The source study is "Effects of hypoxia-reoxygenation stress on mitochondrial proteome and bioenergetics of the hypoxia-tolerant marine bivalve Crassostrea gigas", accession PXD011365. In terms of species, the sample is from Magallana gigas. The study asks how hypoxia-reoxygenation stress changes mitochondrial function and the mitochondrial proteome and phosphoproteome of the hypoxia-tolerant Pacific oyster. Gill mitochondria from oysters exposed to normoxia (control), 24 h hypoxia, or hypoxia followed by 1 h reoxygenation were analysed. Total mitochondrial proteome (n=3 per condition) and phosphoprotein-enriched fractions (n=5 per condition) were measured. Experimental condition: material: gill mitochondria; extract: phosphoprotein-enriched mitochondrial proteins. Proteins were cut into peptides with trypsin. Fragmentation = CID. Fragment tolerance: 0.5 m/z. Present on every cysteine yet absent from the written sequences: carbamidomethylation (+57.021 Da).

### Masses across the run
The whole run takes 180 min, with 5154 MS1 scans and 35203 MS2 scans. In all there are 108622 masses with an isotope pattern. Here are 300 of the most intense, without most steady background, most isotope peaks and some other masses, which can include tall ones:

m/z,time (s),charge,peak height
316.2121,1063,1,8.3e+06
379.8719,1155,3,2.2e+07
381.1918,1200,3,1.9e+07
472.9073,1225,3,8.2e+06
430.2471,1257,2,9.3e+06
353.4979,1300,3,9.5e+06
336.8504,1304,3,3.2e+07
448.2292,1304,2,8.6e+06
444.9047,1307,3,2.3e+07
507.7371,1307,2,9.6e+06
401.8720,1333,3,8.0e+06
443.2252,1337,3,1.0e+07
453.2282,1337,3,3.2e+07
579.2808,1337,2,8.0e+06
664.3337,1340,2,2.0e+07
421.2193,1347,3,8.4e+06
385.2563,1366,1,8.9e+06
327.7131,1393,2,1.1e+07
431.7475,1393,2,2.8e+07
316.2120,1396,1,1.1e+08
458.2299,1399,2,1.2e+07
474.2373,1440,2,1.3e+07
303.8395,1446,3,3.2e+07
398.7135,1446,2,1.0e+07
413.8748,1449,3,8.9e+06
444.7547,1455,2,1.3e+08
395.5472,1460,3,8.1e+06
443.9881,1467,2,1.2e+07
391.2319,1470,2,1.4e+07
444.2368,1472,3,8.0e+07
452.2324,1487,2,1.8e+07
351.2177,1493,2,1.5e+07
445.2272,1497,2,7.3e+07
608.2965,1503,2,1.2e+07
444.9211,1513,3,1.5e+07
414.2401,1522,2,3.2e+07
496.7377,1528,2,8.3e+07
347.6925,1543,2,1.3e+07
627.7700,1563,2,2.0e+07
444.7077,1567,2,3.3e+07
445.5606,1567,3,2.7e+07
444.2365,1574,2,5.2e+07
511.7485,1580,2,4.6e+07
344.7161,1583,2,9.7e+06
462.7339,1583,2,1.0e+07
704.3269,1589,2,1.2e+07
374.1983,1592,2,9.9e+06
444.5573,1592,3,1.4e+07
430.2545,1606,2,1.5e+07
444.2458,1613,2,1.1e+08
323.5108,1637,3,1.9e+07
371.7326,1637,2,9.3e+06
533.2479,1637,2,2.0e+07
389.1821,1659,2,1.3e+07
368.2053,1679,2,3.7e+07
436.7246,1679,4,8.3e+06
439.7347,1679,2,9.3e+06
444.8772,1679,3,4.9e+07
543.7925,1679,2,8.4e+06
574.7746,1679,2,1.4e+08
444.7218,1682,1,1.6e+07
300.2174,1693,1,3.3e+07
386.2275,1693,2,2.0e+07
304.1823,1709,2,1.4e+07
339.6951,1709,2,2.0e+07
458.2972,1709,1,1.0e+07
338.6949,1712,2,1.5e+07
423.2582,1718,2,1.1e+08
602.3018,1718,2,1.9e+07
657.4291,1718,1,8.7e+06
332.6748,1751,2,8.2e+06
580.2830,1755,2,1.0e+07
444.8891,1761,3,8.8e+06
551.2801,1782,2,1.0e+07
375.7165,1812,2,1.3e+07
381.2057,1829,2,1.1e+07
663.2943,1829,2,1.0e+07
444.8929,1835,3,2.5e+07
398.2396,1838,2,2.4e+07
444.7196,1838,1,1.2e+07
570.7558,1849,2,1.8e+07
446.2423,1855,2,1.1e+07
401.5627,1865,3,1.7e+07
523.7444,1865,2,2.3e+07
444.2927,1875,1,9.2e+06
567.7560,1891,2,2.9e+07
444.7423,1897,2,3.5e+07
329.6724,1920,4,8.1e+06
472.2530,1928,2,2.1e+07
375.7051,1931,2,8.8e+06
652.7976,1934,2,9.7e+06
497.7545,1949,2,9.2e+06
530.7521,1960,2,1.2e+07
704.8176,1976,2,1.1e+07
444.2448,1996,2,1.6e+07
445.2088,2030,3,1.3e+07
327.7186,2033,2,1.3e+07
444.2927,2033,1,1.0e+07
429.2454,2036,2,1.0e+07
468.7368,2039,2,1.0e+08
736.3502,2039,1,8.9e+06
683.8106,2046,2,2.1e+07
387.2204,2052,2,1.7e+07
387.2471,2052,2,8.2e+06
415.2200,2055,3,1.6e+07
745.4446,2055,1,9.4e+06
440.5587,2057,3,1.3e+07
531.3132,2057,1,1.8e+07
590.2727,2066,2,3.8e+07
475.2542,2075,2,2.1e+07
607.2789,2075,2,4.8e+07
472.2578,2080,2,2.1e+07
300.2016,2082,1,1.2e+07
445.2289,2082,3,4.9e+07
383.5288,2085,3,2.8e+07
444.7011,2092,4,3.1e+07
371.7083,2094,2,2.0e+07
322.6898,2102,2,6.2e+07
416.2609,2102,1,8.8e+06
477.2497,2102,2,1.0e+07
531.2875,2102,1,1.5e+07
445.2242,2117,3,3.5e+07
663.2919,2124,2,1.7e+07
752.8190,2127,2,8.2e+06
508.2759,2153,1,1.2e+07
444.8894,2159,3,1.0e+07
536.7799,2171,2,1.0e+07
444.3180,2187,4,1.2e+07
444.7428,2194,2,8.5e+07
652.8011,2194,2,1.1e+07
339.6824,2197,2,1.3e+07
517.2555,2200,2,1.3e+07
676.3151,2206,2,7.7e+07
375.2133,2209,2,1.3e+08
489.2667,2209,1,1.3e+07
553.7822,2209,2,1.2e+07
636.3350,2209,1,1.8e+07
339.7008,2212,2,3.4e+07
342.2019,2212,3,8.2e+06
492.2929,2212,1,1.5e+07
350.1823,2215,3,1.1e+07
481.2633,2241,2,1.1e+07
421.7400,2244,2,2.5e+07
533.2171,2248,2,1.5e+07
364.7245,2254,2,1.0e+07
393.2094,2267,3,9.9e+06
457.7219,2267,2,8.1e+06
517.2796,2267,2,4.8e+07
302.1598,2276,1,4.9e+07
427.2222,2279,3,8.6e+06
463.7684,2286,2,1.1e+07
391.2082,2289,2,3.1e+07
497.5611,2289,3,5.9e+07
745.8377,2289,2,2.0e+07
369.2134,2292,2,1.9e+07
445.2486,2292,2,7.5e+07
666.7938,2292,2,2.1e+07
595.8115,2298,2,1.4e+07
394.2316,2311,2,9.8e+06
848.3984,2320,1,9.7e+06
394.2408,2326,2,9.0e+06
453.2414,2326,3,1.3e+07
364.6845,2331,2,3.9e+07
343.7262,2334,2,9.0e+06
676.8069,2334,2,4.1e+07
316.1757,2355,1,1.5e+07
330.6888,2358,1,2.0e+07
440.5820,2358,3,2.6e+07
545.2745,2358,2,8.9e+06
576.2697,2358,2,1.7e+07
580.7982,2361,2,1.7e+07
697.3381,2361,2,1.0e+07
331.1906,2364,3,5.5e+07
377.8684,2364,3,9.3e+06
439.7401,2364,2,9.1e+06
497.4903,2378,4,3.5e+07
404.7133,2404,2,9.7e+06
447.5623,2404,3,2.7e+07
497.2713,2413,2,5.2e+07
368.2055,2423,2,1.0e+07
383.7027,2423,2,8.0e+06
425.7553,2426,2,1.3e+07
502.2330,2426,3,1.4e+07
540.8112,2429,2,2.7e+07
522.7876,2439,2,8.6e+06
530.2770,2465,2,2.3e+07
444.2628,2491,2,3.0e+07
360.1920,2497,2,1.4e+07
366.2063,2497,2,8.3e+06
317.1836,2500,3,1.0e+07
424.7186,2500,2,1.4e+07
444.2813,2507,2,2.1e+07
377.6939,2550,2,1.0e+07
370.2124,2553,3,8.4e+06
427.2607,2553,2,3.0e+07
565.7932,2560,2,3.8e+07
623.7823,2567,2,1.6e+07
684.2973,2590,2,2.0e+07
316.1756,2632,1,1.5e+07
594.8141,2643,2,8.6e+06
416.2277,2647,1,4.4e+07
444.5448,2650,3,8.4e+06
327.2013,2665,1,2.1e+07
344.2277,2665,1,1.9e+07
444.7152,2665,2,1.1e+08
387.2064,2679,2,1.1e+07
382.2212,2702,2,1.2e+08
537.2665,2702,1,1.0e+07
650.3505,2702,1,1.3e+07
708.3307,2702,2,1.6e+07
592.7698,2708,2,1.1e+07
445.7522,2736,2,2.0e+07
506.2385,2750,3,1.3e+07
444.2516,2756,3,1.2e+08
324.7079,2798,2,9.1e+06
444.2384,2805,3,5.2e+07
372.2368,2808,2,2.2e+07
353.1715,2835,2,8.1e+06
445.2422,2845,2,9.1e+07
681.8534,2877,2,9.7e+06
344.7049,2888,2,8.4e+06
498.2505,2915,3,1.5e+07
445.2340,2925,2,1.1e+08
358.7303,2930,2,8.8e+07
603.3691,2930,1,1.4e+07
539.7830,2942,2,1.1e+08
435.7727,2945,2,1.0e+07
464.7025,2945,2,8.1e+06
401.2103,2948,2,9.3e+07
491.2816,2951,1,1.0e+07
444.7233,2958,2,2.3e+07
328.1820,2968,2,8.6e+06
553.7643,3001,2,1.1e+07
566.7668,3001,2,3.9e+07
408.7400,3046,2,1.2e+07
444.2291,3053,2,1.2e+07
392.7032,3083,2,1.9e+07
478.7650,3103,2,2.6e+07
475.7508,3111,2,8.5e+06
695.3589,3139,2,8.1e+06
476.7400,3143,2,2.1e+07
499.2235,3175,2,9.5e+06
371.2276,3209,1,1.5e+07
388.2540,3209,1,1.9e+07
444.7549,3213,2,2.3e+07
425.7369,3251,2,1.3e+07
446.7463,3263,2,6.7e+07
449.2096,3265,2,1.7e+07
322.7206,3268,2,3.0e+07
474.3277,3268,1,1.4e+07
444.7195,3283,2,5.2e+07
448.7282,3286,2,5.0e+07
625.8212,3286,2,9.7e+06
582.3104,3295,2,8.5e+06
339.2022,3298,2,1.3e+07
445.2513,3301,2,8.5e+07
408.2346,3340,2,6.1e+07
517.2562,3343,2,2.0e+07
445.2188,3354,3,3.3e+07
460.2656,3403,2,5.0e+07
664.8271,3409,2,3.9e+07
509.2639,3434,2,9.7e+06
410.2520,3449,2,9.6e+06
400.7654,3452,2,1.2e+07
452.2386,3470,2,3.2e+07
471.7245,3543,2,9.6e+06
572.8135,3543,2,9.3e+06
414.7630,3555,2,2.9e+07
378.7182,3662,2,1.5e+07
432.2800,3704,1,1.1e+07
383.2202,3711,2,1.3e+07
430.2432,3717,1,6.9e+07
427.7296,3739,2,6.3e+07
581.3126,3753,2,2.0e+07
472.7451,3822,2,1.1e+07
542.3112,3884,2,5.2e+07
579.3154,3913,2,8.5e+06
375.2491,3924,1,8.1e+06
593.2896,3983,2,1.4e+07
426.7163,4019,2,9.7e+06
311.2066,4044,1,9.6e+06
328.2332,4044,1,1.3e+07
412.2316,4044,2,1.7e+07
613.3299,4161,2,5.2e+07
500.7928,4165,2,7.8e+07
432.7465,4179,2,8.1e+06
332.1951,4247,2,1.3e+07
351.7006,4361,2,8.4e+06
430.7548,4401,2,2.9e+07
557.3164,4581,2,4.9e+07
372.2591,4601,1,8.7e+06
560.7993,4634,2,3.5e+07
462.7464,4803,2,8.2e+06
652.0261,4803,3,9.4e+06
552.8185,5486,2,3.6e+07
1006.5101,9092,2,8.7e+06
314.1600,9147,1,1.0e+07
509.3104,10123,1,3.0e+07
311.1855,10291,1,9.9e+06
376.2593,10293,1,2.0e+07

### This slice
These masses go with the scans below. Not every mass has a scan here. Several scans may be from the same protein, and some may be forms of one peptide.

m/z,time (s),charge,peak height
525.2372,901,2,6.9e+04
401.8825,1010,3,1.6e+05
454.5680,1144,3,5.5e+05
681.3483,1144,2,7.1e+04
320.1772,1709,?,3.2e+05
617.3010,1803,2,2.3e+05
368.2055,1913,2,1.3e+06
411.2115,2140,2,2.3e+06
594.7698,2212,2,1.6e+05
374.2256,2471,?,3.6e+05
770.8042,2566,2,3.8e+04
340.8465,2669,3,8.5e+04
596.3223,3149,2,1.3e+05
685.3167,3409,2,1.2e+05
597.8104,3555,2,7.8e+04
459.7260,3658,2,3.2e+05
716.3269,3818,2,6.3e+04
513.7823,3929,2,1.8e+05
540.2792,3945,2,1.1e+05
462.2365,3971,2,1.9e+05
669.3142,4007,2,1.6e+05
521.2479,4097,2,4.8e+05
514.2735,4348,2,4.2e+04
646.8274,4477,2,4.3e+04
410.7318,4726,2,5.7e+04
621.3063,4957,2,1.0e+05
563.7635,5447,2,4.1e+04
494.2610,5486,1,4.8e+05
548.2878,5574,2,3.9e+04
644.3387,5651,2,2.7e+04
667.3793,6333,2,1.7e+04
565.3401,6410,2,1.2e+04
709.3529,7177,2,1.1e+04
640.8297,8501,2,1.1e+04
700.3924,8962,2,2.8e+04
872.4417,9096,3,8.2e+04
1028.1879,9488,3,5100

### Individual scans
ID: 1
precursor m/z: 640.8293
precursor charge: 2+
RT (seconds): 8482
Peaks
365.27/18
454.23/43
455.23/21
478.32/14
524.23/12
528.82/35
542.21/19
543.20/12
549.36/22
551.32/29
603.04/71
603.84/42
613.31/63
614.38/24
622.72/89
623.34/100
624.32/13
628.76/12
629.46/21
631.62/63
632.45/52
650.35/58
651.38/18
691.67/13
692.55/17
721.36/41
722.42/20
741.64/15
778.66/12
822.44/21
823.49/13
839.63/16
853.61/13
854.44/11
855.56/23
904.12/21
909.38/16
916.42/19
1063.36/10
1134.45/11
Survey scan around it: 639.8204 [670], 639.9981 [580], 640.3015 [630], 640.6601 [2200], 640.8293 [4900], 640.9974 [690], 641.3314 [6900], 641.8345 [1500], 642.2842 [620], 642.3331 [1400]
Top hit: (-17.03)-QIFSTAGDIFAK
Probability: 99%
From: Choline transporter-like protein (CGI_10020454, K1RSZ8, Magallana gigas)
Explained peaks:
365.27,y3
478.32,y4
528.82,y10^2
542.21,b5-H2O
613.31,b6-H2O
614.38,b6-H2O 13C
631.62,prec-H2O^2
650.35,y6
651.38,y6 13C
721.36,y7
722.42,y7 13C
822.44,y8
823.49,y8 13C
909.38,y9
916.42,b9
1134.45,b11

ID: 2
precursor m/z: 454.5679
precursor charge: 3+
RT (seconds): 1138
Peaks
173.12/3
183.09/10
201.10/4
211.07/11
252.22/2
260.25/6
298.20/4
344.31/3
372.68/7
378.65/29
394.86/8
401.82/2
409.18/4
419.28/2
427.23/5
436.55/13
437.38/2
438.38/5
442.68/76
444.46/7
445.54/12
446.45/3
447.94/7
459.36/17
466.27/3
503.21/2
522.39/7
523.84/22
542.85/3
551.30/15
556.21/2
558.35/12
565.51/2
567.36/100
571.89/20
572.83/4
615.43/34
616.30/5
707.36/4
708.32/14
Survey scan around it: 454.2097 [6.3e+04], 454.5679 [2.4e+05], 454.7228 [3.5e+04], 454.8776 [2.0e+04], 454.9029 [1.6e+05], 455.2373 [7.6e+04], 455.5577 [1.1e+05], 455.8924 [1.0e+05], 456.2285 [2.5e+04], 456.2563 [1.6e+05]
Top hit: EVSEETAINNKK
Probability: 99%
From: Prolyl 4-hydroxylase N-terminal domain-containing protein (A0A8W8LEW4, Magallana gigas)
Explained peaks:
201.10,a2
211.07,b2-H2O
298.20,b3-H2O
344.31,y6^2
378.65,y10^3
394.86,y7^2
427.23,b4-H2O
459.36,y8^2
503.21,y4
523.84,y9^2
556.21,b5-H2O
558.35,y10-H2O^2
567.36,y10^2

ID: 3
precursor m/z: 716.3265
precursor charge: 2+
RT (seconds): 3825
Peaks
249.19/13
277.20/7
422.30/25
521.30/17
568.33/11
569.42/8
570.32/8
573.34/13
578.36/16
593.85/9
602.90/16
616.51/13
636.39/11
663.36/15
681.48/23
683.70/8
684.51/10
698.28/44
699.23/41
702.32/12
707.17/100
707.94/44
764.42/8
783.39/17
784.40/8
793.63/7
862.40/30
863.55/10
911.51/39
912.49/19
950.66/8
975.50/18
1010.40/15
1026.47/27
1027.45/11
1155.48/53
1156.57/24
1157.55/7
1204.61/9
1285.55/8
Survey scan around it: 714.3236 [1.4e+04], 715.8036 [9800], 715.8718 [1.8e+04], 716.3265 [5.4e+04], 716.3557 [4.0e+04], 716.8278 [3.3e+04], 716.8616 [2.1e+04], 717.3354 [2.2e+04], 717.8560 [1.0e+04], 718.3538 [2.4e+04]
Top hit: YIEDM(+15.99)NEVFQK
Probability: 99%
From: Protein kinase C and casein kinase substrate in neurons protein 2 (A0A8W8NFN1, Magallana gigas)
Explained peaks:
249.19,a2
277.20,b2
422.30,y3
521.30,b4 or y4
578.36,y9^2
707.17,prec-H2O^2
911.51,y7
912.49,y7 13C
1010.40,b8
1026.47,y8
1027.45,y8 13C
1155.48,y9
1156.57,y9 13C
1157.55,b9
1285.55,b10

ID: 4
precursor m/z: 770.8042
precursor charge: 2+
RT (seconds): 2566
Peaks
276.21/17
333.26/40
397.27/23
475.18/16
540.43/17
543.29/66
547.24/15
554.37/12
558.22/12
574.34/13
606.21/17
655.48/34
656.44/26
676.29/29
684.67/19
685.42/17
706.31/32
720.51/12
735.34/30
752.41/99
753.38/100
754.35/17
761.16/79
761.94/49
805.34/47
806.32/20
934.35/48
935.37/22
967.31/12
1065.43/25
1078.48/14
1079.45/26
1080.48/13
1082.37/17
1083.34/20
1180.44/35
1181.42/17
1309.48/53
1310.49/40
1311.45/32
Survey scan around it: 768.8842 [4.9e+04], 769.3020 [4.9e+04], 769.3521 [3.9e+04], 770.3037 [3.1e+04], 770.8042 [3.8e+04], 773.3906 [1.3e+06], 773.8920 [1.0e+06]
Top hit: TEEDMEEEEEAAK at M+1
Probability: 99%
From: Radial spoke head 1 homolog (A0A8W8L4C8, Magallana gigas)
Explained peaks:
475.18,b4
547.24,y5
606.21,b5
655.48,y11^2
676.29,y6
735.34,b6
761.16,prec-H2O^2
805.34,y7
806.32,y7 13C
934.35,y8
935.37,y8 13C
1065.43,y9
1180.44,y10
1181.42,y10 13C
1309.48,y11
1310.49,y11 13C

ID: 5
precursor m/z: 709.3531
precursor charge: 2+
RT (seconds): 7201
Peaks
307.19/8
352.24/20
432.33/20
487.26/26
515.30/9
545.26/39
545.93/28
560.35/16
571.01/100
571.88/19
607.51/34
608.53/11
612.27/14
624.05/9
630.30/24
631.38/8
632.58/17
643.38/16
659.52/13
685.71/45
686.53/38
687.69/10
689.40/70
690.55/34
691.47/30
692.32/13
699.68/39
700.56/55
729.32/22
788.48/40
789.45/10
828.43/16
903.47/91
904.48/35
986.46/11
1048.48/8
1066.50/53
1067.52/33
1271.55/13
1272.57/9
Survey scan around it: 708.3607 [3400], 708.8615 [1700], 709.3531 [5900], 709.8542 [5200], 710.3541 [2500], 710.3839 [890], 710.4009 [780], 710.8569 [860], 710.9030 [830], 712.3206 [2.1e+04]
Top hit: FGFYDVEQSVVK
Probability: 99%
From: Prolyl 4-hydroxylase N-terminal domain-containing protein (A0A8W8LEW4, Magallana gigas)
Explained peaks:
352.24,b3
432.33,y4
487.26,a4
515.30,b4
560.35,y5
607.51,y10^2
612.27,b5-H2O
630.30,b5
631.38,b5 13C
689.40,y6
690.55,y6 13C
700.56,prec-H2O^2
729.32,b6
788.48,y7
789.45,y7 13C
903.47,y8
904.48,y8 13C
986.46,b8
1048.48,y9-H2O
1066.50,y9
1067.52,y9 13C
1271.55,b11
1272.57,b11 13C

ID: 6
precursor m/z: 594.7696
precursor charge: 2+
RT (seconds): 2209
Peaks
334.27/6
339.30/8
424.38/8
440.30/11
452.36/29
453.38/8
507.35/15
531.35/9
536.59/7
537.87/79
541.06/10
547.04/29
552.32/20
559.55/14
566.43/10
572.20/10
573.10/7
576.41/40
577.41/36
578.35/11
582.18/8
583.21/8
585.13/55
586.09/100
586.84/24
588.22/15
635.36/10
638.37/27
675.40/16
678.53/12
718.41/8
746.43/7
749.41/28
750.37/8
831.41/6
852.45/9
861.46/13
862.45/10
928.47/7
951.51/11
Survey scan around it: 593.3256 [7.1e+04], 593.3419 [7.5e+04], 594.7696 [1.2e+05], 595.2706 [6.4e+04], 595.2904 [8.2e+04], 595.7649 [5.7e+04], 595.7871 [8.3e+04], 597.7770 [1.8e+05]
Top hit: GGPDLNQDMNK
Probability: 99%
From: AAA+ ATPase domain-containing protein (A0A8W8NJR8, Magallana gigas)
Explained peaks:
440.30,b5
507.35,y4
537.87,y9^2
566.43,y10^2
586.09,prec-H2O^2
635.36,y5
749.41,y6
750.37,y6 13C
862.45,y7
928.47,b9

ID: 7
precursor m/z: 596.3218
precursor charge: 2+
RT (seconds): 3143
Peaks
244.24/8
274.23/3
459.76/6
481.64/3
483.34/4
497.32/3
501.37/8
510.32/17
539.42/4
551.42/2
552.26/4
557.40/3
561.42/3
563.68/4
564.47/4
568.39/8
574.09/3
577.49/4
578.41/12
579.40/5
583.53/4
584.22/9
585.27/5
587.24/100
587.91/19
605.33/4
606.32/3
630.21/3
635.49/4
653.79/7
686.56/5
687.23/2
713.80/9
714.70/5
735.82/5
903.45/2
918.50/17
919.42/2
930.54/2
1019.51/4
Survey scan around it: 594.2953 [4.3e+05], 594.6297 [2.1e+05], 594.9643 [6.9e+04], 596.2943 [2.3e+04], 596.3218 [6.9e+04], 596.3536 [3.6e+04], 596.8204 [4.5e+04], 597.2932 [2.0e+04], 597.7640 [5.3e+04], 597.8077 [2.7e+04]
Top hit: TATPSVFVAGNK
Probability: 90%
From: Glutamate receptor 1 (A0A8W8J3N2, Magallana gigas)
Explained peaks:
244.24,y2-NH3
274.23,b3
459.76,y9^2
510.32,y10^2
539.42,b6-H2O
557.40,b6
587.24,prec-H2O^2
635.49,y6
903.45,a10
918.50,y9
919.42,y9 13C
1019.51,y10

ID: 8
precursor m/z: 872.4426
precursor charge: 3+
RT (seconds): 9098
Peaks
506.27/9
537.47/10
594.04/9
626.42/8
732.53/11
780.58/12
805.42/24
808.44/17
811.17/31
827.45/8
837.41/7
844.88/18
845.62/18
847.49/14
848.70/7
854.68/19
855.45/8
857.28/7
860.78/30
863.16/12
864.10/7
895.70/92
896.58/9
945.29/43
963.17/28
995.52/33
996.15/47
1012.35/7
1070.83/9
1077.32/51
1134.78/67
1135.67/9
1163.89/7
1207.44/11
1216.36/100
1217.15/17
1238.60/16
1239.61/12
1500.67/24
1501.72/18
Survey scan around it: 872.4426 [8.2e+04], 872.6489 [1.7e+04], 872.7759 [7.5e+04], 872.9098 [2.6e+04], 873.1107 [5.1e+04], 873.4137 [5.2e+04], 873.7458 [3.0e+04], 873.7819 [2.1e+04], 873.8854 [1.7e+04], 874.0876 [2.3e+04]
Top hit: ALYDYTVTEEDELPLKAGDVFVK
Probability: 99%
From: Protein kinase C and casein kinase substrate in neurons protein 2 (A0A8W8NFN1, Magallana gigas)
Explained peaks:
537.47,y10^2
594.04,y11^2
626.42,b5
780.58,y14^2
808.44,b7-H2O
811.17,y21^3
844.88,y15^2
895.70,y16^2
945.29,y17^2
995.52,y18^2
1077.32,y19^2
1134.78,y20^2
1207.44,y21-H2O^2 or y21-NH3^2
1216.36,y21^2

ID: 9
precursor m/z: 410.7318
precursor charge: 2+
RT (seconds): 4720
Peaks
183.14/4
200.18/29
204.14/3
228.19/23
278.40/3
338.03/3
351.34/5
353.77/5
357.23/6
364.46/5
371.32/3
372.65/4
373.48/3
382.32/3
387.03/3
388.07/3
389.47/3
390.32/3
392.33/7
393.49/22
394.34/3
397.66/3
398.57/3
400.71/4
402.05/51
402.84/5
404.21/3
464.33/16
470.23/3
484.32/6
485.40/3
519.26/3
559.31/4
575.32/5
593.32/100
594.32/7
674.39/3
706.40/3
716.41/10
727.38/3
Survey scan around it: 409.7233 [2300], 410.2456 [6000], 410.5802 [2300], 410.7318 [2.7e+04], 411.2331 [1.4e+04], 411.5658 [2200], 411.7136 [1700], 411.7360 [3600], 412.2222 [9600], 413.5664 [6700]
Top hit: NLELFGK
Probability: 99%
From: AAA+ ATPase domain-containing protein (A0A8W8NJR8, Magallana gigas)
Explained peaks:
200.18,a2
204.14,y2
228.19,b2
351.34,y3
353.77,y6^2
357.23,b3
402.05,prec-H2O^2
464.33,y4
470.23,b4
575.32,y5-H2O
593.32,y5
594.32,y5 13C
674.39,b6
706.40,y6

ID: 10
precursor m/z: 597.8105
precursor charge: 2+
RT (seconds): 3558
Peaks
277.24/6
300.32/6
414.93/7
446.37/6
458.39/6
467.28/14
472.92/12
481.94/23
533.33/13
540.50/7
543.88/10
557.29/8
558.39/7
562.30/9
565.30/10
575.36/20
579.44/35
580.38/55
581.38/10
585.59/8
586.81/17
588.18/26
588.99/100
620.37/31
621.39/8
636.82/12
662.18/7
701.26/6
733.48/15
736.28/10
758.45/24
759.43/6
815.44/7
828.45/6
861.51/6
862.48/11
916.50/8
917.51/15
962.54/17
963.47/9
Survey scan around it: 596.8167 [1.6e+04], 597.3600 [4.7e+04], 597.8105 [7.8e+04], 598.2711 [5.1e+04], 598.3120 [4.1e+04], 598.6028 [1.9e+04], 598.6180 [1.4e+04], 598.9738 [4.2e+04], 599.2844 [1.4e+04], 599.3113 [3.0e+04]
Top hit: TMTQLSSTLGR
Probability: 99%
From: Polycystin-2 (CGI_10003936, K1PC79, Magallana gigas)
Explained peaks:
446.37,y4
472.92,y9-H2O^2
481.94,y9^2
533.33,y5
557.29,b5-H2O
575.36,b5
588.99,prec-H2O^2
620.37,y6
621.39,y6 13C
733.48,y7
861.51,y8
962.54,y9

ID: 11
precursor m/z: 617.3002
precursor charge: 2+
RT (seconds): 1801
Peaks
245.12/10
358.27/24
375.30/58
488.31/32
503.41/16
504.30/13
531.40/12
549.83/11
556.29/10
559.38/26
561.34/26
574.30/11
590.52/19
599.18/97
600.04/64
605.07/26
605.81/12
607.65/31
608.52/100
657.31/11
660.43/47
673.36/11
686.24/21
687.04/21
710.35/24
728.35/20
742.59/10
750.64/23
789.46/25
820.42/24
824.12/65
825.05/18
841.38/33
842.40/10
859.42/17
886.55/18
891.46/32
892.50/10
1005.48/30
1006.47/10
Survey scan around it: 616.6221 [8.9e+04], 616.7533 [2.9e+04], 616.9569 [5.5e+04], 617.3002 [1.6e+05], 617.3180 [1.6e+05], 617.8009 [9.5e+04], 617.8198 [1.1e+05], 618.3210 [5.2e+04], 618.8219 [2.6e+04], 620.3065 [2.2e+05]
Top hit: EVSEETAINNK
Probability: 99%
From: Prolyl 4-hydroxylase N-terminal domain-containing protein (A0A8W8LEW4, Magallana gigas)
Explained peaks:
358.27,y3-NH3
375.30,y3
488.31,y4
503.41,y9^2
556.29,b5-H2O
559.38,y5
574.30,b5
608.52,prec-H2O^2
657.31,b6-H2O
660.43,y6
728.35,b7-H2O
789.46,y7
841.38,b8-H2O
842.40,b8-H2O 13C
859.42,b8
1005.48,y9
1006.47,y9 13C

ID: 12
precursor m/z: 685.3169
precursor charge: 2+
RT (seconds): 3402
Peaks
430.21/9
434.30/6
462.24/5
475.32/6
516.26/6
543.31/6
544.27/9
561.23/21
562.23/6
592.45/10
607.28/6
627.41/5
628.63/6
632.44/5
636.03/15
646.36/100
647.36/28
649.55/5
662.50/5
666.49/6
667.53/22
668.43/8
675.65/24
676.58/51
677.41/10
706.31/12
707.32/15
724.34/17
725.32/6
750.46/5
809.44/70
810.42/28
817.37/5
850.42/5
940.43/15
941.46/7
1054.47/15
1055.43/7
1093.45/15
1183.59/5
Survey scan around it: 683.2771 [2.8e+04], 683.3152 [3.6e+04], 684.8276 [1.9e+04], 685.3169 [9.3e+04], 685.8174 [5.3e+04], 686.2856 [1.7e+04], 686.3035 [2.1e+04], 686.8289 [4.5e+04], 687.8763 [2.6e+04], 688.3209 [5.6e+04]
Top hit: VSENMYPDSSLK
Probability: 99%
From: Prolyl 4-hydroxylase N-terminal domain-containing protein (A0A8W8LEW4, Magallana gigas)
Explained peaks:
430.21,b4
434.30,y4
543.31,b5-H2O
544.27,b5-NH3
561.23,b5
562.23,b5 13C
592.45,y10^2
636.03,y11^2
646.36,y6
647.36,y6 13C
676.58,prec-H2O^2
706.31,b6-H2O
707.32,b6-NH3
724.34,b6
725.32,b6 13C
809.44,y7
810.42,y7 13C
940.43,y8
941.46,y8 13C
1054.47,y9
1055.43,y9 13C
1093.45,b10-NH3
1183.59,y10

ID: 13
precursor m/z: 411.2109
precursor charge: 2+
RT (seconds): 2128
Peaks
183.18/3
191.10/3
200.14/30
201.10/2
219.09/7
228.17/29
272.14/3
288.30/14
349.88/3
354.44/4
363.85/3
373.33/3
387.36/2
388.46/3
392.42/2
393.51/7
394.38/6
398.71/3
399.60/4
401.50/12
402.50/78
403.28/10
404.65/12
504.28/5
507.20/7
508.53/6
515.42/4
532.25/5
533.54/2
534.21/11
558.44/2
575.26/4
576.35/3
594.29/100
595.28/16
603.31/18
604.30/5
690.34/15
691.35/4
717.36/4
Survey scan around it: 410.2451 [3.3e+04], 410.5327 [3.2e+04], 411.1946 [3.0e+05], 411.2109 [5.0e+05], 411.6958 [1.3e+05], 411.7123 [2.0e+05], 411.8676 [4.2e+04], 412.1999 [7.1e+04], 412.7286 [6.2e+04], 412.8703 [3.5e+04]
Top hit: NLSSWSK
Probability: 50%
From: Protein kinase C and casein kinase substrate in neurons protein 2 (A0A8W8NFN1, Magallana gigas), if the peptide is right
Explained peaks:
200.14,a2
228.17,b2
402.50,prec-H2O^2
507.20,y4
594.29,y5
595.28,y5 13C
690.34,y6-NH3
691.35,y6-NH3 13C

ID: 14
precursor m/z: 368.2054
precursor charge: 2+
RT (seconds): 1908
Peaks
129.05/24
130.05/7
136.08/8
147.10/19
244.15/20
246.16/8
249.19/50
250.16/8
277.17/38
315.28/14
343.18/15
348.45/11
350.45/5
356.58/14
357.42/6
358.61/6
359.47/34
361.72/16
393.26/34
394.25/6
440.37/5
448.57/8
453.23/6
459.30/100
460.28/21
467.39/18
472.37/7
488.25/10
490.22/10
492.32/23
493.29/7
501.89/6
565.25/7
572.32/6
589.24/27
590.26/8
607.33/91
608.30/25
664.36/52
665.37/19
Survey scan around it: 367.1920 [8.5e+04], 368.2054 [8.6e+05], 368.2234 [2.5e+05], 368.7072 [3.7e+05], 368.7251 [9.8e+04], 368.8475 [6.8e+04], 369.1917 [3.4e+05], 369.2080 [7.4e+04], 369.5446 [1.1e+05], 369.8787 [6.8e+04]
Top hit: AGDVFVK
Probability: 99%
From: Protein kinase C and casein kinase substrate in neurons protein 2 (A0A8W8NFN1, Magallana gigas)
Explained peaks:
129.05,b2
147.10,y1
244.15,b3
246.16,y2
343.18,b4
359.47,prec-H2O^2
393.26,y3
394.25,y3 13C
490.22,b5
492.32,y4
493.29,y4 13C
589.24,b6
590.26,b6 13C
607.33,y5
608.30,y5 13C
664.36,y6
665.37,y6 13C

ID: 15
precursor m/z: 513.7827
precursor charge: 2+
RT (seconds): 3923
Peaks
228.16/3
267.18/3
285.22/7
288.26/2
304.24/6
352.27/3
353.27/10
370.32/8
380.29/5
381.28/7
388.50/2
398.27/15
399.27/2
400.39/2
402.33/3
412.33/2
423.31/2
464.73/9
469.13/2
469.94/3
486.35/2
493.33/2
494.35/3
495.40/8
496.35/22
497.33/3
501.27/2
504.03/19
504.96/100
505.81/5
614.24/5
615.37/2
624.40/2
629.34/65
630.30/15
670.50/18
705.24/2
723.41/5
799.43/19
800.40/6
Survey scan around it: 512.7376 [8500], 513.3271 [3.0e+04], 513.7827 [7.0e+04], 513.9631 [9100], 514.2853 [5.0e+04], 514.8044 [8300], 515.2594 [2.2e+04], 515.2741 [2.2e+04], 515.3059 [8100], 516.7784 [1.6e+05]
Top hit: LNGLPLDER
Probability: 99%
From: Prolyl 4-hydroxylase N-terminal domain-containing protein (A0A8W8LEW4, Magallana gigas)
Explained peaks:
228.16,b2
267.18,b3-H2O
285.22,b3
304.24,y2
370.32,a4
380.29,b4-H2O
381.28,b4-NH3
398.27,b4
399.27,b4 13C
495.40,b5
504.96,prec-H2O^2
629.34,y5
630.30,y5 13C
723.41,b7
799.43,y7
800.40,y7 13C

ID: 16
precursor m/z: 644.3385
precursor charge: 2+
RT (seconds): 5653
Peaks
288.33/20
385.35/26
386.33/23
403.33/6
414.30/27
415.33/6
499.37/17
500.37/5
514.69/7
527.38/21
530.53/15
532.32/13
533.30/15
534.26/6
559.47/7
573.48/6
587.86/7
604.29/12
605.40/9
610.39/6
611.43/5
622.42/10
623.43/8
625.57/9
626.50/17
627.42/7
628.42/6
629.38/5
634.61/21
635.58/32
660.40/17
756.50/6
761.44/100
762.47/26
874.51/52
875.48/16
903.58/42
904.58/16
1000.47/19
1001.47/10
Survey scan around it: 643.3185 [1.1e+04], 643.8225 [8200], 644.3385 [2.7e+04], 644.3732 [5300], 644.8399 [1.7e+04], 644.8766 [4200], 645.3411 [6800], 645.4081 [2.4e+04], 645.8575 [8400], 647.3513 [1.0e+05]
Top hit: LGGWITQEDLR
Probability: 99%
From: Prolyl 4-hydroxylase N-terminal domain-containing protein (A0A8W8LEW4, Magallana gigas)
Explained peaks:
288.33,y2
385.35,y3-H2O
403.33,y3
414.30,b4
415.33,b4 13C
499.37,a5
527.38,b5
532.32,y4
559.47,y9^2
587.86,y10^2
610.39,b6-H2O
628.42,b6
635.58,prec-H2O^2
660.40,y5
756.50,b7
761.44,y6
762.47,y6 13C
874.51,y7
875.48,y7 13C
1000.47,b9
1001.47,b9 13C

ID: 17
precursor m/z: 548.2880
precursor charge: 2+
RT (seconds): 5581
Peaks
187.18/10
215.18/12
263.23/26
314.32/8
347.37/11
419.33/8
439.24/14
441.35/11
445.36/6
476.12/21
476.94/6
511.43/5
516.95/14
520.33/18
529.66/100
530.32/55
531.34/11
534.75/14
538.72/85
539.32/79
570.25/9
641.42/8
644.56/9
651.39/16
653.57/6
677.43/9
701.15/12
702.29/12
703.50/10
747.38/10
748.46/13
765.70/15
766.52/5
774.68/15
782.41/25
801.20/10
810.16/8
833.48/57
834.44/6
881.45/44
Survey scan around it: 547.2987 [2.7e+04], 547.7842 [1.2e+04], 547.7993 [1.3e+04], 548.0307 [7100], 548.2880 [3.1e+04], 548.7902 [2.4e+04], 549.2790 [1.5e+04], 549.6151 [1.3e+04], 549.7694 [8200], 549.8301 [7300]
Top hit: TIVMMTRPF
Probability: 99%
From: CRAL-TRIO domain-containing protein (A0A8W8P1S2, Magallana gigas)
Explained peaks:
187.18,a2
215.18,b2
263.23,y2
314.32,b3
419.33,y3
441.35,y7^2
445.36,b4
520.33,y4
539.32,prec-H2O^2
651.39,y5
677.43,b6
782.41,y6
833.48,b7
834.44,b7 13C
881.45,y7

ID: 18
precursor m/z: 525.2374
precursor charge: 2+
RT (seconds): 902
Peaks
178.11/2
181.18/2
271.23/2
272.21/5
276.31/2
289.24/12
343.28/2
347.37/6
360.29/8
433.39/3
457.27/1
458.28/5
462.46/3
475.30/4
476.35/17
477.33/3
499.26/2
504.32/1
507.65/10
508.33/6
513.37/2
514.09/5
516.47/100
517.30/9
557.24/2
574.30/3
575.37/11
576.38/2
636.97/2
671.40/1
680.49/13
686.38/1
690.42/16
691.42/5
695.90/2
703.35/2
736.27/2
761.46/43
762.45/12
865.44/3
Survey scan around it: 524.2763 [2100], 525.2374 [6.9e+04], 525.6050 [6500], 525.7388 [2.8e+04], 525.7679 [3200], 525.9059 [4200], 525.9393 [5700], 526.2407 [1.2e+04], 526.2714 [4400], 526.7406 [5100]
Top hit: CQADVEATR
Probability: 99%
From: Protein kinase C and casein kinase substrate in neurons protein 2 (A0A8W8NFN1, Magallana gigas)
Explained peaks:
271.23,b2-H2O
272.21,b2-NH3
276.31,y2
289.24,b2
347.37,y3
360.29,b3
457.27,b4-H2O
475.30,b4
476.35,y4
477.33,y4 13C
516.47,prec-H2O^2
557.24,b5-NH3
574.30,b5
575.37,y5
576.38,y5 13C
686.38,b6-NH3
690.42,y6
691.42,y6 13C
703.35,b6
761.46,y7
762.45,y7 13C

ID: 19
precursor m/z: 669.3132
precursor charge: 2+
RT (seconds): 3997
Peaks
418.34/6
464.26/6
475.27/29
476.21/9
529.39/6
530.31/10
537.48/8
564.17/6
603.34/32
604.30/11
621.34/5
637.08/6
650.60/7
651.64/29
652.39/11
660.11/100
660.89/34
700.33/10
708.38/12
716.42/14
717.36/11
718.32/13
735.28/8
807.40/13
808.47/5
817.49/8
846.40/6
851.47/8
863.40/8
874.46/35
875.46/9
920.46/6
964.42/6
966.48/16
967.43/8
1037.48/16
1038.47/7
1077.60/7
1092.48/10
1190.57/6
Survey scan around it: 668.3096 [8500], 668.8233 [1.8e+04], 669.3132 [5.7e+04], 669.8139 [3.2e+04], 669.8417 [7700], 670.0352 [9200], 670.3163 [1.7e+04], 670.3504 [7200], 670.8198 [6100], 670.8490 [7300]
Top hit: GNEYGTIQGGWR
Probability: 99%
From: Protein kinase C and casein kinase substrate in neurons protein 2 (A0A8W8NFN1, Magallana gigas)
Explained peaks:
418.34,y3
464.26,b4
475.27,y4
476.21,y4 13C
603.34,y5
660.11,prec-H2O^2
716.42,y6
718.32,b7-NH3
735.28,b7
817.49,y7
846.40,b8-NH3
863.40,b8
874.46,y8
875.46,y8 13C
920.46,b9
1037.48,y9
1038.47,y9 13C

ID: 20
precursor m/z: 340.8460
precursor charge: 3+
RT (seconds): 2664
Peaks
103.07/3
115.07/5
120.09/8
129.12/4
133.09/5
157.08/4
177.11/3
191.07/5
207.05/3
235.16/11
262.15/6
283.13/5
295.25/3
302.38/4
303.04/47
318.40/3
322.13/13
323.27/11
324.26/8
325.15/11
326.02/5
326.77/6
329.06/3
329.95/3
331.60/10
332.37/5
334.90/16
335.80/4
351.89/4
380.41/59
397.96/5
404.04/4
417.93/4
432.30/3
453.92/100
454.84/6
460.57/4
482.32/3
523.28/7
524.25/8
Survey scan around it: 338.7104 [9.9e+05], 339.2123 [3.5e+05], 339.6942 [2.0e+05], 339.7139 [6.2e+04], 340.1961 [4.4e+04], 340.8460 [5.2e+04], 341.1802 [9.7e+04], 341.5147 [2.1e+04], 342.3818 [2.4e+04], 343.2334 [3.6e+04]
Top hit: no peptide assigned

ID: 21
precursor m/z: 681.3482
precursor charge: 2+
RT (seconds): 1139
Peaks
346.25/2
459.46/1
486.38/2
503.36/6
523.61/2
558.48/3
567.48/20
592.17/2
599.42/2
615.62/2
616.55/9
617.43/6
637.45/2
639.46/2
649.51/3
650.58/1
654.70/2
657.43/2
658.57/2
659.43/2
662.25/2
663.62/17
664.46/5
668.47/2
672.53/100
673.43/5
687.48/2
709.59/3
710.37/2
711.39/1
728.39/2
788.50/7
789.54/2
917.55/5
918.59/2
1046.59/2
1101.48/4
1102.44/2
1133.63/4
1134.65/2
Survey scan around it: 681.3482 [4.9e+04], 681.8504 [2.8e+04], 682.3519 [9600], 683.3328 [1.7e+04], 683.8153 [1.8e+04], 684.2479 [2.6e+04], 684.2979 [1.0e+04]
Relative to scan 11, this peptide measures about 128.10 Da heavier. Moved by the same mass: that scan's y3 to 503.36 (y4 here), y4 to 616.55 (y5 here), y6 to 788.50 (y7 here), y7 to 917.55 (y8 here), y9 to 1133.63 (y10 here).
Top hit: EVSEETAINNKK
Probability: 99%
From: Prolyl 4-hydroxylase N-terminal domain-containing protein (A0A8W8LEW4, Magallana gigas)
Explained peaks:
503.36,y4
558.48,y10-H2O^2
567.48,y10^2
616.55,y5
657.43,b6-H2O
672.53,prec-H2O^2
728.39,b7-H2O
788.50,y7
789.54,y7 13C
917.55,y8
918.59,y8 13C
1133.63,y10
1134.65,y10 13C

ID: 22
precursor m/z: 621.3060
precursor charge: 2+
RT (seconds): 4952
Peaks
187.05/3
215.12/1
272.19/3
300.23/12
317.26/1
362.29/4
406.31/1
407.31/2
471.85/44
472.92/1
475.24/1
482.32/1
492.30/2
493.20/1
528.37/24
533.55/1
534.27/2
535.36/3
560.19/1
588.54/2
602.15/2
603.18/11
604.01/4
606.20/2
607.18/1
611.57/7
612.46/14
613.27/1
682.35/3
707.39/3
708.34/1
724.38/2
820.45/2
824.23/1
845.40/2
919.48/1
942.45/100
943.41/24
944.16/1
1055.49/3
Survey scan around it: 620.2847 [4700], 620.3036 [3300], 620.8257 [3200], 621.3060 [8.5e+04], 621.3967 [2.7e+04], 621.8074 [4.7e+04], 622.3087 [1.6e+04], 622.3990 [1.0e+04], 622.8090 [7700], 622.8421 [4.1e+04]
Top hit: GEIPYFETSAK
Probability: 99%
From: Ras-related protein Rab-7a (CGI_10001648, K1PZ08, Magallana gigas)
Explained peaks:
187.05,b2
272.19,a3
300.23,b3
471.85,y8^2
528.37,y9^2
535.36,y5
612.46,prec-H2O^2
682.35,y6
707.39,b6
708.34,b6 13C
845.40,y7
942.45,y8
943.41,y8 13C
1055.49,y9

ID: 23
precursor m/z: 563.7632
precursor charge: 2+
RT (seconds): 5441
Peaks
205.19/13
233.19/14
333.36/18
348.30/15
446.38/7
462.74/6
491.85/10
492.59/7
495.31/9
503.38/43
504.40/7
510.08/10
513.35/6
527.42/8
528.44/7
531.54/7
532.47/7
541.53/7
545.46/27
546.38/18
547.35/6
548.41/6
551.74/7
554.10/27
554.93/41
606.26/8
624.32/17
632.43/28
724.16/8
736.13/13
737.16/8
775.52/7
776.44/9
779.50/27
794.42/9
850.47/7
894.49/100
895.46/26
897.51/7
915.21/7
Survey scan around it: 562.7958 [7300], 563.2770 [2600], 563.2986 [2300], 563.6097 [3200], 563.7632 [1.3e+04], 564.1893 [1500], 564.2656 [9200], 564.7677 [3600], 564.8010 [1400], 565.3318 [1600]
Top hit: TMDFEGLTGR
Probability: 99%
From: Glutamate receptor 1 (A0A8W8J3N2, Magallana gigas)
Explained peaks:
205.19,a2
233.19,b2
333.36,y3
348.30,b3
446.38,y4
495.31,b4
503.38,y5
504.40,y5 13C
513.35,y9^2
554.93,prec-H2O^2
606.26,b5-H2O
624.32,b5
632.43,y6
776.44,b7-H2O
779.50,y7
794.42,b7
894.49,y8

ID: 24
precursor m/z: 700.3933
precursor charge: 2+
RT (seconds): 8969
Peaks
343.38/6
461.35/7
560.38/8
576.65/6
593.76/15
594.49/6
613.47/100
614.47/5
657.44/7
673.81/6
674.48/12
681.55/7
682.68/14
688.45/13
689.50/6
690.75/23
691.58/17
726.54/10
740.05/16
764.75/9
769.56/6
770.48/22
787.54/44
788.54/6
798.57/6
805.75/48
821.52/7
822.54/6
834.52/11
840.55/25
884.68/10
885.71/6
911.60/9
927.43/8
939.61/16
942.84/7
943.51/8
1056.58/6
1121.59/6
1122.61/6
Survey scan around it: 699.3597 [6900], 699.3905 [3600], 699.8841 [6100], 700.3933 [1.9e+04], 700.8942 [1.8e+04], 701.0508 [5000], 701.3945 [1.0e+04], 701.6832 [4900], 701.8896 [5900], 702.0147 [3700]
Top hit: no reliable match

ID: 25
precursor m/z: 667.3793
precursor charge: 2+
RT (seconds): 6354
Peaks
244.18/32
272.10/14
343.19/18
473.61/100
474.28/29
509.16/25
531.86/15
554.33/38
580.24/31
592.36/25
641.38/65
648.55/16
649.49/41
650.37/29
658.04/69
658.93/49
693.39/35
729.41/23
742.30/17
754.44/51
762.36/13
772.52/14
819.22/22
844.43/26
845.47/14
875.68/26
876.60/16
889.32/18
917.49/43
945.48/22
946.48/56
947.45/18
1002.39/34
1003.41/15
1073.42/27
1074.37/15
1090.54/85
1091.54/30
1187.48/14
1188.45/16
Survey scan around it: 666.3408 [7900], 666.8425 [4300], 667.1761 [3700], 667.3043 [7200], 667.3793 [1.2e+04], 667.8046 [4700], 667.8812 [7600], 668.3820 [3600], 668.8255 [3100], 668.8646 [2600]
Top hit: VGFLYLSPNVPK
Probability: 99%
From: AAA+ ATPase domain-containing protein (A0A8W8NJR8, Magallana gigas)
Explained peaks:
244.18,y2
343.19,y3
554.33,y5
580.24,b5
641.38,y6
658.04,prec-H2O^2
693.39,b6
754.44,y7
762.36,b7-H2O
917.49,y8
1090.54,b10
1091.54,b10 13C

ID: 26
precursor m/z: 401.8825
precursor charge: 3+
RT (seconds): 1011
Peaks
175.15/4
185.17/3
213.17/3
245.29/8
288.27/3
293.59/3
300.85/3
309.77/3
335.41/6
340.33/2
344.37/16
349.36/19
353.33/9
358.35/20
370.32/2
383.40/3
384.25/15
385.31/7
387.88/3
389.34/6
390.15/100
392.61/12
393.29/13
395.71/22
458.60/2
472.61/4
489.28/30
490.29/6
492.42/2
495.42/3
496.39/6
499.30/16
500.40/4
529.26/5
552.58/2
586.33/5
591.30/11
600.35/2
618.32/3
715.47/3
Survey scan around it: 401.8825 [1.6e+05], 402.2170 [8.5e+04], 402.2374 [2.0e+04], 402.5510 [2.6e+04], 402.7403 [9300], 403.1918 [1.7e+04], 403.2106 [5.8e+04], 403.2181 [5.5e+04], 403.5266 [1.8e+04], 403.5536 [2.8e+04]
Top hit: RQLTSEVENK
Probability: 99%
From: Coiled-coil domain-containing protein 171 (A0A8W8MNF4, Magallana gigas)
Explained peaks:
309.77,y5^2
344.37,y6-H2O^2
349.36,b6-H2O^2
353.33,y6^2
358.35,b6^2
370.32,a3
390.15,y3
489.28,y4
490.29,y4 13C
499.30,b4
500.40,b4 13C
529.26,b9^2
586.33,b5
618.32,y5
715.47,b6

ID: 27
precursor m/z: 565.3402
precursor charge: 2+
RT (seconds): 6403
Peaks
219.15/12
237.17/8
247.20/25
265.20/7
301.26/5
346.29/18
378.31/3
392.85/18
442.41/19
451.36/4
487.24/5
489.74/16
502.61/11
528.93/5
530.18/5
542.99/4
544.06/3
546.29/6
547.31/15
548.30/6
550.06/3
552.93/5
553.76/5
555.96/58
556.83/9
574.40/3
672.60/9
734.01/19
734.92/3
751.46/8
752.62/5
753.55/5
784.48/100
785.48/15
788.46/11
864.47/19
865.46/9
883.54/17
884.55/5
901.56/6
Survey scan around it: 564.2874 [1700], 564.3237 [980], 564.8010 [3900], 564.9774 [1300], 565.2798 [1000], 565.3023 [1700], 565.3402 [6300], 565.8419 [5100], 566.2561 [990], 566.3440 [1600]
Top hit: FVVPLSAALGR
Probability: 99%
From: Amino acid transporter (CGI_10018993, K1R086, Magallana gigas)
Explained peaks:
219.15,a2
247.20,b2
346.29,b3
392.85,y8^2
442.41,y9^2
487.24,y5
555.96,prec-H2O^2
574.40,y6
784.48,y8
785.48,b8
883.54,y9
884.55,y9 13C

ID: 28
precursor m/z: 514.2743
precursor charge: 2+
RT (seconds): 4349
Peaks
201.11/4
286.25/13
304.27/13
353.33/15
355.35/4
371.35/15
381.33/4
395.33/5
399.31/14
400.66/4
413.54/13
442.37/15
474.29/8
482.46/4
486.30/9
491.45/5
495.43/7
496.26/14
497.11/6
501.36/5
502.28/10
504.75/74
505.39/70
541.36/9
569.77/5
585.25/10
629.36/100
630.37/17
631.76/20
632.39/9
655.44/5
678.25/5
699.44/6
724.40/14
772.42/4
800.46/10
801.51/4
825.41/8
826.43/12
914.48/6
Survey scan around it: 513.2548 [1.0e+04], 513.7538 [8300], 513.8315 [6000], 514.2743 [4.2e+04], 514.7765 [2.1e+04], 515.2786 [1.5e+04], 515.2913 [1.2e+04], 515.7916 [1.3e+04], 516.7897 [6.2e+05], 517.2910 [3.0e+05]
Top hit: LN(+0.98)GLPLDER
Probability: 85%
From: Prolyl 4-hydroxylase N-terminal domain-containing protein (A0A8W8LEW4, Magallana gigas)
Explained peaks:
201.11,a2
286.25,b3 or y2-H2O
304.27,y2
381.33,b4-H2O
399.31,b4
496.26,b5
497.11,b5 13C
505.39,prec-H2O^2
629.36,y5
630.37,y5 13C
724.40,b7
825.41,a8
914.48,y8

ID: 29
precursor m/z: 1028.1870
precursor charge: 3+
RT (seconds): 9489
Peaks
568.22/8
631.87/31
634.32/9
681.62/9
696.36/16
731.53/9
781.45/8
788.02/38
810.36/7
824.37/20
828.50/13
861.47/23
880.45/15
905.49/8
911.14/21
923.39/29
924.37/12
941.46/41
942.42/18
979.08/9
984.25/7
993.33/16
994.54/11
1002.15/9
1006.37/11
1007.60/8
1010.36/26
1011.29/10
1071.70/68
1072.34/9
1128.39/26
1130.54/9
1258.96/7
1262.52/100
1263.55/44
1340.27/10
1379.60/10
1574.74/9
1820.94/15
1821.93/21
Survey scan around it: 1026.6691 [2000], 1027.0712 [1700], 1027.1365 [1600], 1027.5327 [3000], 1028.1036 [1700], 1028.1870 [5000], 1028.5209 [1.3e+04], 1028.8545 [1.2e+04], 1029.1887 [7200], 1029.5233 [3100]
Top hit: SLSELGQIIPMEYIFVPELVQQYDDR
Probability: 90%
From: CRAL-TRIO domain-containing protein (A0A8W8P1S2, Magallana gigas)
Explained peaks:
568.22,y4
631.87,y10^2
681.62,y11^2
696.36,y5
731.53,b13^2
788.02,b14^2
810.36,b8-H2O
824.37,y6
828.50,b8
861.47,b15^2
905.49,y7-H2O
911.14,b16^2
923.39,y7
924.37,y7 13C
941.46,b9
942.42,b9 13C
1071.70,y17^2
1128.39,y18^2
1130.54,b20^2
1262.52,y10
1263.55,y10 13C
1574.74,b14
1820.94,b16
1821.93,b16 13C

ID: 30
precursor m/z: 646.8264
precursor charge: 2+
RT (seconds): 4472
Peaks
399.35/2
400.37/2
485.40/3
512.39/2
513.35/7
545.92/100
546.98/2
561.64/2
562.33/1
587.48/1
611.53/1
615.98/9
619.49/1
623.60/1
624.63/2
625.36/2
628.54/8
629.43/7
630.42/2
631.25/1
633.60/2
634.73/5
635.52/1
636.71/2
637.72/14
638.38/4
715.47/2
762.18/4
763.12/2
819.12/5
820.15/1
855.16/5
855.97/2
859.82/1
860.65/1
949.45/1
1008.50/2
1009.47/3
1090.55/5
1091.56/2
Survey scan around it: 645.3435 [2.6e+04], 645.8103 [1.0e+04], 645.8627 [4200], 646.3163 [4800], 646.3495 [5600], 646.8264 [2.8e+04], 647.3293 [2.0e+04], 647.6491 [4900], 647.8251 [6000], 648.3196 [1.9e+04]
Top hit: TTPYDQEILGR
Probability: 75%
From: CRAL-TRIO domain-containing protein (A0A8W8P1S2, Magallana gigas), if the peptide is right
Explained peaks:
545.92,y9^2
637.72,prec-H2O^2

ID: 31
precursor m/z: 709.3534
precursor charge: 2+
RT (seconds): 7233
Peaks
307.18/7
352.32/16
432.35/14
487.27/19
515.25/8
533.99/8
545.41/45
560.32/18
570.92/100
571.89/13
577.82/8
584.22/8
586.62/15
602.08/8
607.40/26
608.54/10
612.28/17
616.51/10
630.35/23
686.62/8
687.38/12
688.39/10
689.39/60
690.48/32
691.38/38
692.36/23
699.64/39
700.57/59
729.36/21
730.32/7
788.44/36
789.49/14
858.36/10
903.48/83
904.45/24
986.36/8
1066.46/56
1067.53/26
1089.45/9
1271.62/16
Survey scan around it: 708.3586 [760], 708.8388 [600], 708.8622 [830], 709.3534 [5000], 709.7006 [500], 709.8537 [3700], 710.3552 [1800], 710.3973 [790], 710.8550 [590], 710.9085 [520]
The same precursor as scan 5. Recurring here: scan 5's b11, y4, y5, y6, y7, y8, y9 and y10^2.
Top hit: FGFYDVEQSVVK
Probability: 99%
From: Prolyl 4-hydroxylase N-terminal domain-containing protein (A0A8W8LEW4, Magallana gigas)
Explained peaks:
352.32,b3
432.35,y4
487.27,a4
515.25,b4
533.99,y9^2
560.32,y5
607.40,y10^2
612.28,b5-H2O
630.35,b5
689.39,y6
690.48,y6 13C
700.57,prec-H2O^2
729.36,b6
730.32,b6 13C
788.44,y7
789.49,y7 13C
858.36,b7
903.48,y8
904.45,y8 13C
986.36,b8
1066.46,y9
1067.53,y9 13C
1271.62,b11

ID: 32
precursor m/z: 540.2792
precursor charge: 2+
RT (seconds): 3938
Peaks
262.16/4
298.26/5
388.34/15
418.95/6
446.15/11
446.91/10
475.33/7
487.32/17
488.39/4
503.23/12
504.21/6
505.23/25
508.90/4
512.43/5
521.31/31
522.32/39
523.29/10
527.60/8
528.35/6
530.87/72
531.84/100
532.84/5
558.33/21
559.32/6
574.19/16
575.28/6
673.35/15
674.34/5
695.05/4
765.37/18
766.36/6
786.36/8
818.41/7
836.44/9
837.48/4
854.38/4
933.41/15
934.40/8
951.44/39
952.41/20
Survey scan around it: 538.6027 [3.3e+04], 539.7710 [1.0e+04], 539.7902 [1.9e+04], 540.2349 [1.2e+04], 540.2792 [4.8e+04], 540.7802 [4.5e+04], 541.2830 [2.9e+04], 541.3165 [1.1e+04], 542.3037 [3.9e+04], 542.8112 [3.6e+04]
Top hit: KWNEFLDK
Probability: 99%
From: Protein kinase C and casein kinase substrate in neurons protein 2 (A0A8W8NFN1, Magallana gigas)
Explained peaks:
262.16,y2
298.26,b2-NH3
505.23,y4-NH3
522.32,y4
523.29,y4 13C
530.87,prec-H2O^2
558.33,b4
559.32,b4 13C
765.37,y6
766.36,y6 13C
818.41,b6
933.41,b7
951.44,y7
952.41,y7 13C

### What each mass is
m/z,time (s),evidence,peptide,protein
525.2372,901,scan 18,CQADVEATR,Protein kinase C and casein kinase substrate in neurons protein 2 (A0A8W8NFN1)
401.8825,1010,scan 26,RQLTSEVENK,Coiled-coil domain-containing protein 171 (A0A8W8MNF4)
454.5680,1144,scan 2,EVSEETAINNKK,Prolyl 4-hydroxylase N-terminal domain-containing protein (A0A8W8LEW4)
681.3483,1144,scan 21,EVSEETAINNKK,Prolyl 4-hydroxylase N-terminal domain-containing protein (A0A8W8LEW4)
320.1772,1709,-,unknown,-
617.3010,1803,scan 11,EVSEETAINNK,Prolyl 4-hydroxylase N-terminal domain-containing protein (A0A8W8LEW4)
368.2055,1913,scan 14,AGDVFVK,Protein kinase C and casein kinase substrate in neurons protein 2 (A0A8W8NFN1)
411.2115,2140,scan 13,NLSSWSK (uncertain),"Protein kinase C and casein kinase substrate in neurons protein 2 (A0A8W8NFN1), if the peptide is right"
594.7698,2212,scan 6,GGPDLNQDMNK,AAA+ ATPase domain-containing protein (A0A8W8NJR8)
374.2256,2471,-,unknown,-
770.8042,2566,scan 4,TEEDMEEEEEAAK at M+1,Radial spoke head 1 homolog (A0A8W8L4C8)
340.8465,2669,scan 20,unknown,-
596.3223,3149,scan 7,TATPSVFVAGNK,Glutamate receptor 1 (A0A8W8J3N2)
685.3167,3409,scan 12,VSENMYPDSSLK,Prolyl 4-hydroxylase N-terminal domain-containing protein (A0A8W8LEW4)
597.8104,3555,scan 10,TMTQLSSTLGR,Polycystin-2 (K1PC79)
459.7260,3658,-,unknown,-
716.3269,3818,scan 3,YIEDM(+15.99)NEVFQK,Protein kinase C and casein kinase substrate in neurons protein 2 (A0A8W8NFN1)
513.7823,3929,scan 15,LNGLPLDER,Prolyl 4-hydroxylase N-terminal domain-containing protein (A0A8W8LEW4)
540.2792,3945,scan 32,KWNEFLDK,Protein kinase C and casein kinase substrate in neurons protein 2 (A0A8W8NFN1)
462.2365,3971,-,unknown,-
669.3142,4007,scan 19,GNEYGTIQGGWR,Protein kinase C and casein kinase substrate in neurons protein 2 (A0A8W8NFN1)
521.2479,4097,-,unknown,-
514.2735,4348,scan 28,LN(+0.98)GLPLDER,Prolyl 4-hydroxylase N-terminal domain-containing protein (A0A8W8LEW4)
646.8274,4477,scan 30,TTPYDQEILGR (uncertain),"CRAL-TRIO domain-containing protein (A0A8W8P1S2), if the peptide is right"
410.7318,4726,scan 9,NLELFGK,AAA+ ATPase domain-containing protein (A0A8W8NJR8)
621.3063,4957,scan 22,GEIPYFETSAK,Ras-related protein Rab-7a (K1PZ08)
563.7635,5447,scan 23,TMDFEGLTGR,Glutamate receptor 1 (A0A8W8J3N2)
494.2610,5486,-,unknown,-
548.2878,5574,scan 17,TIVMMTRPF,CRAL-TRIO domain-containing protein (A0A8W8P1S2)
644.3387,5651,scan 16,LGGWITQEDLR,Prolyl 4-hydroxylase N-terminal domain-containing protein (A0A8W8LEW4)
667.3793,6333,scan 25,VGFLYLSPNVPK,AAA+ ATPase domain-containing protein (A0A8W8NJR8)
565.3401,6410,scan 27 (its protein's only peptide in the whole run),FVVPLSAALGR,Amino acid transporter (K1R086) (rests on one peptide)
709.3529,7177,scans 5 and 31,FGFYDVEQSVVK,Prolyl 4-hydroxylase N-terminal domain-containing protein (A0A8W8LEW4)
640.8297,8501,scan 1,(-17.03)-QIFSTAGDIFAK,Choline transporter-like protein (K1RSZ8)
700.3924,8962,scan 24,unknown,-
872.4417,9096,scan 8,ALYDYTVTEEDELPLKAGDVFVK,Protein kinase C and casein kinase substrate in neurons protein 2 (A0A8W8NFN1)
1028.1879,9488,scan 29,SLSELGQIIPMEYIFVPELVQQYDDR,CRAL-TRIO domain-containing protein (A0A8W8P1S2)

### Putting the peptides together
- Scans 2, 5, 11, 12, 15, 16, 21, 28 and 31: 6 peptides of Prolyl 4-hydroxylase N-terminal domain-containing protein (A0A8W8LEW4, Magallana gigas). These scans cover residues 101-111, 176-187, 236-244 and 330-353 of its 464 residues.
- Scans 3, 8, 14, 18, 19 and 32: 6 peptides of Protein kinase C and casein kinase substrate in neurons protein 2 (A0A8W8NFN1, Magallana gigas). These scans cover residues 62-81, 193-201, 218-228 and 572-594 of its 623 residues. Scan 13 may belong here too.
- Scans 6, 9 and 25: 3 peptides of AAA+ ATPase domain-containing protein (A0A8W8NJR8, Magallana gigas). These scans cover residues 220-231, 1142-1148 and 2017-2027 of its 4258 residues.
- Scans 7 and 23: 2 peptides of Glutamate receptor 1 (A0A8W8J3N2, Magallana gigas). These scans cover residues 362-371 and 703-714 of its 907 residues.
- Scans 17 and 29: 2 peptides of CRAL-TRIO domain-containing protein (A0A8W8P1S2, Magallana gigas). These scans cover residues 1708-1716 and 1730-1755 of its 1779 residues. Scan 30 may belong here too.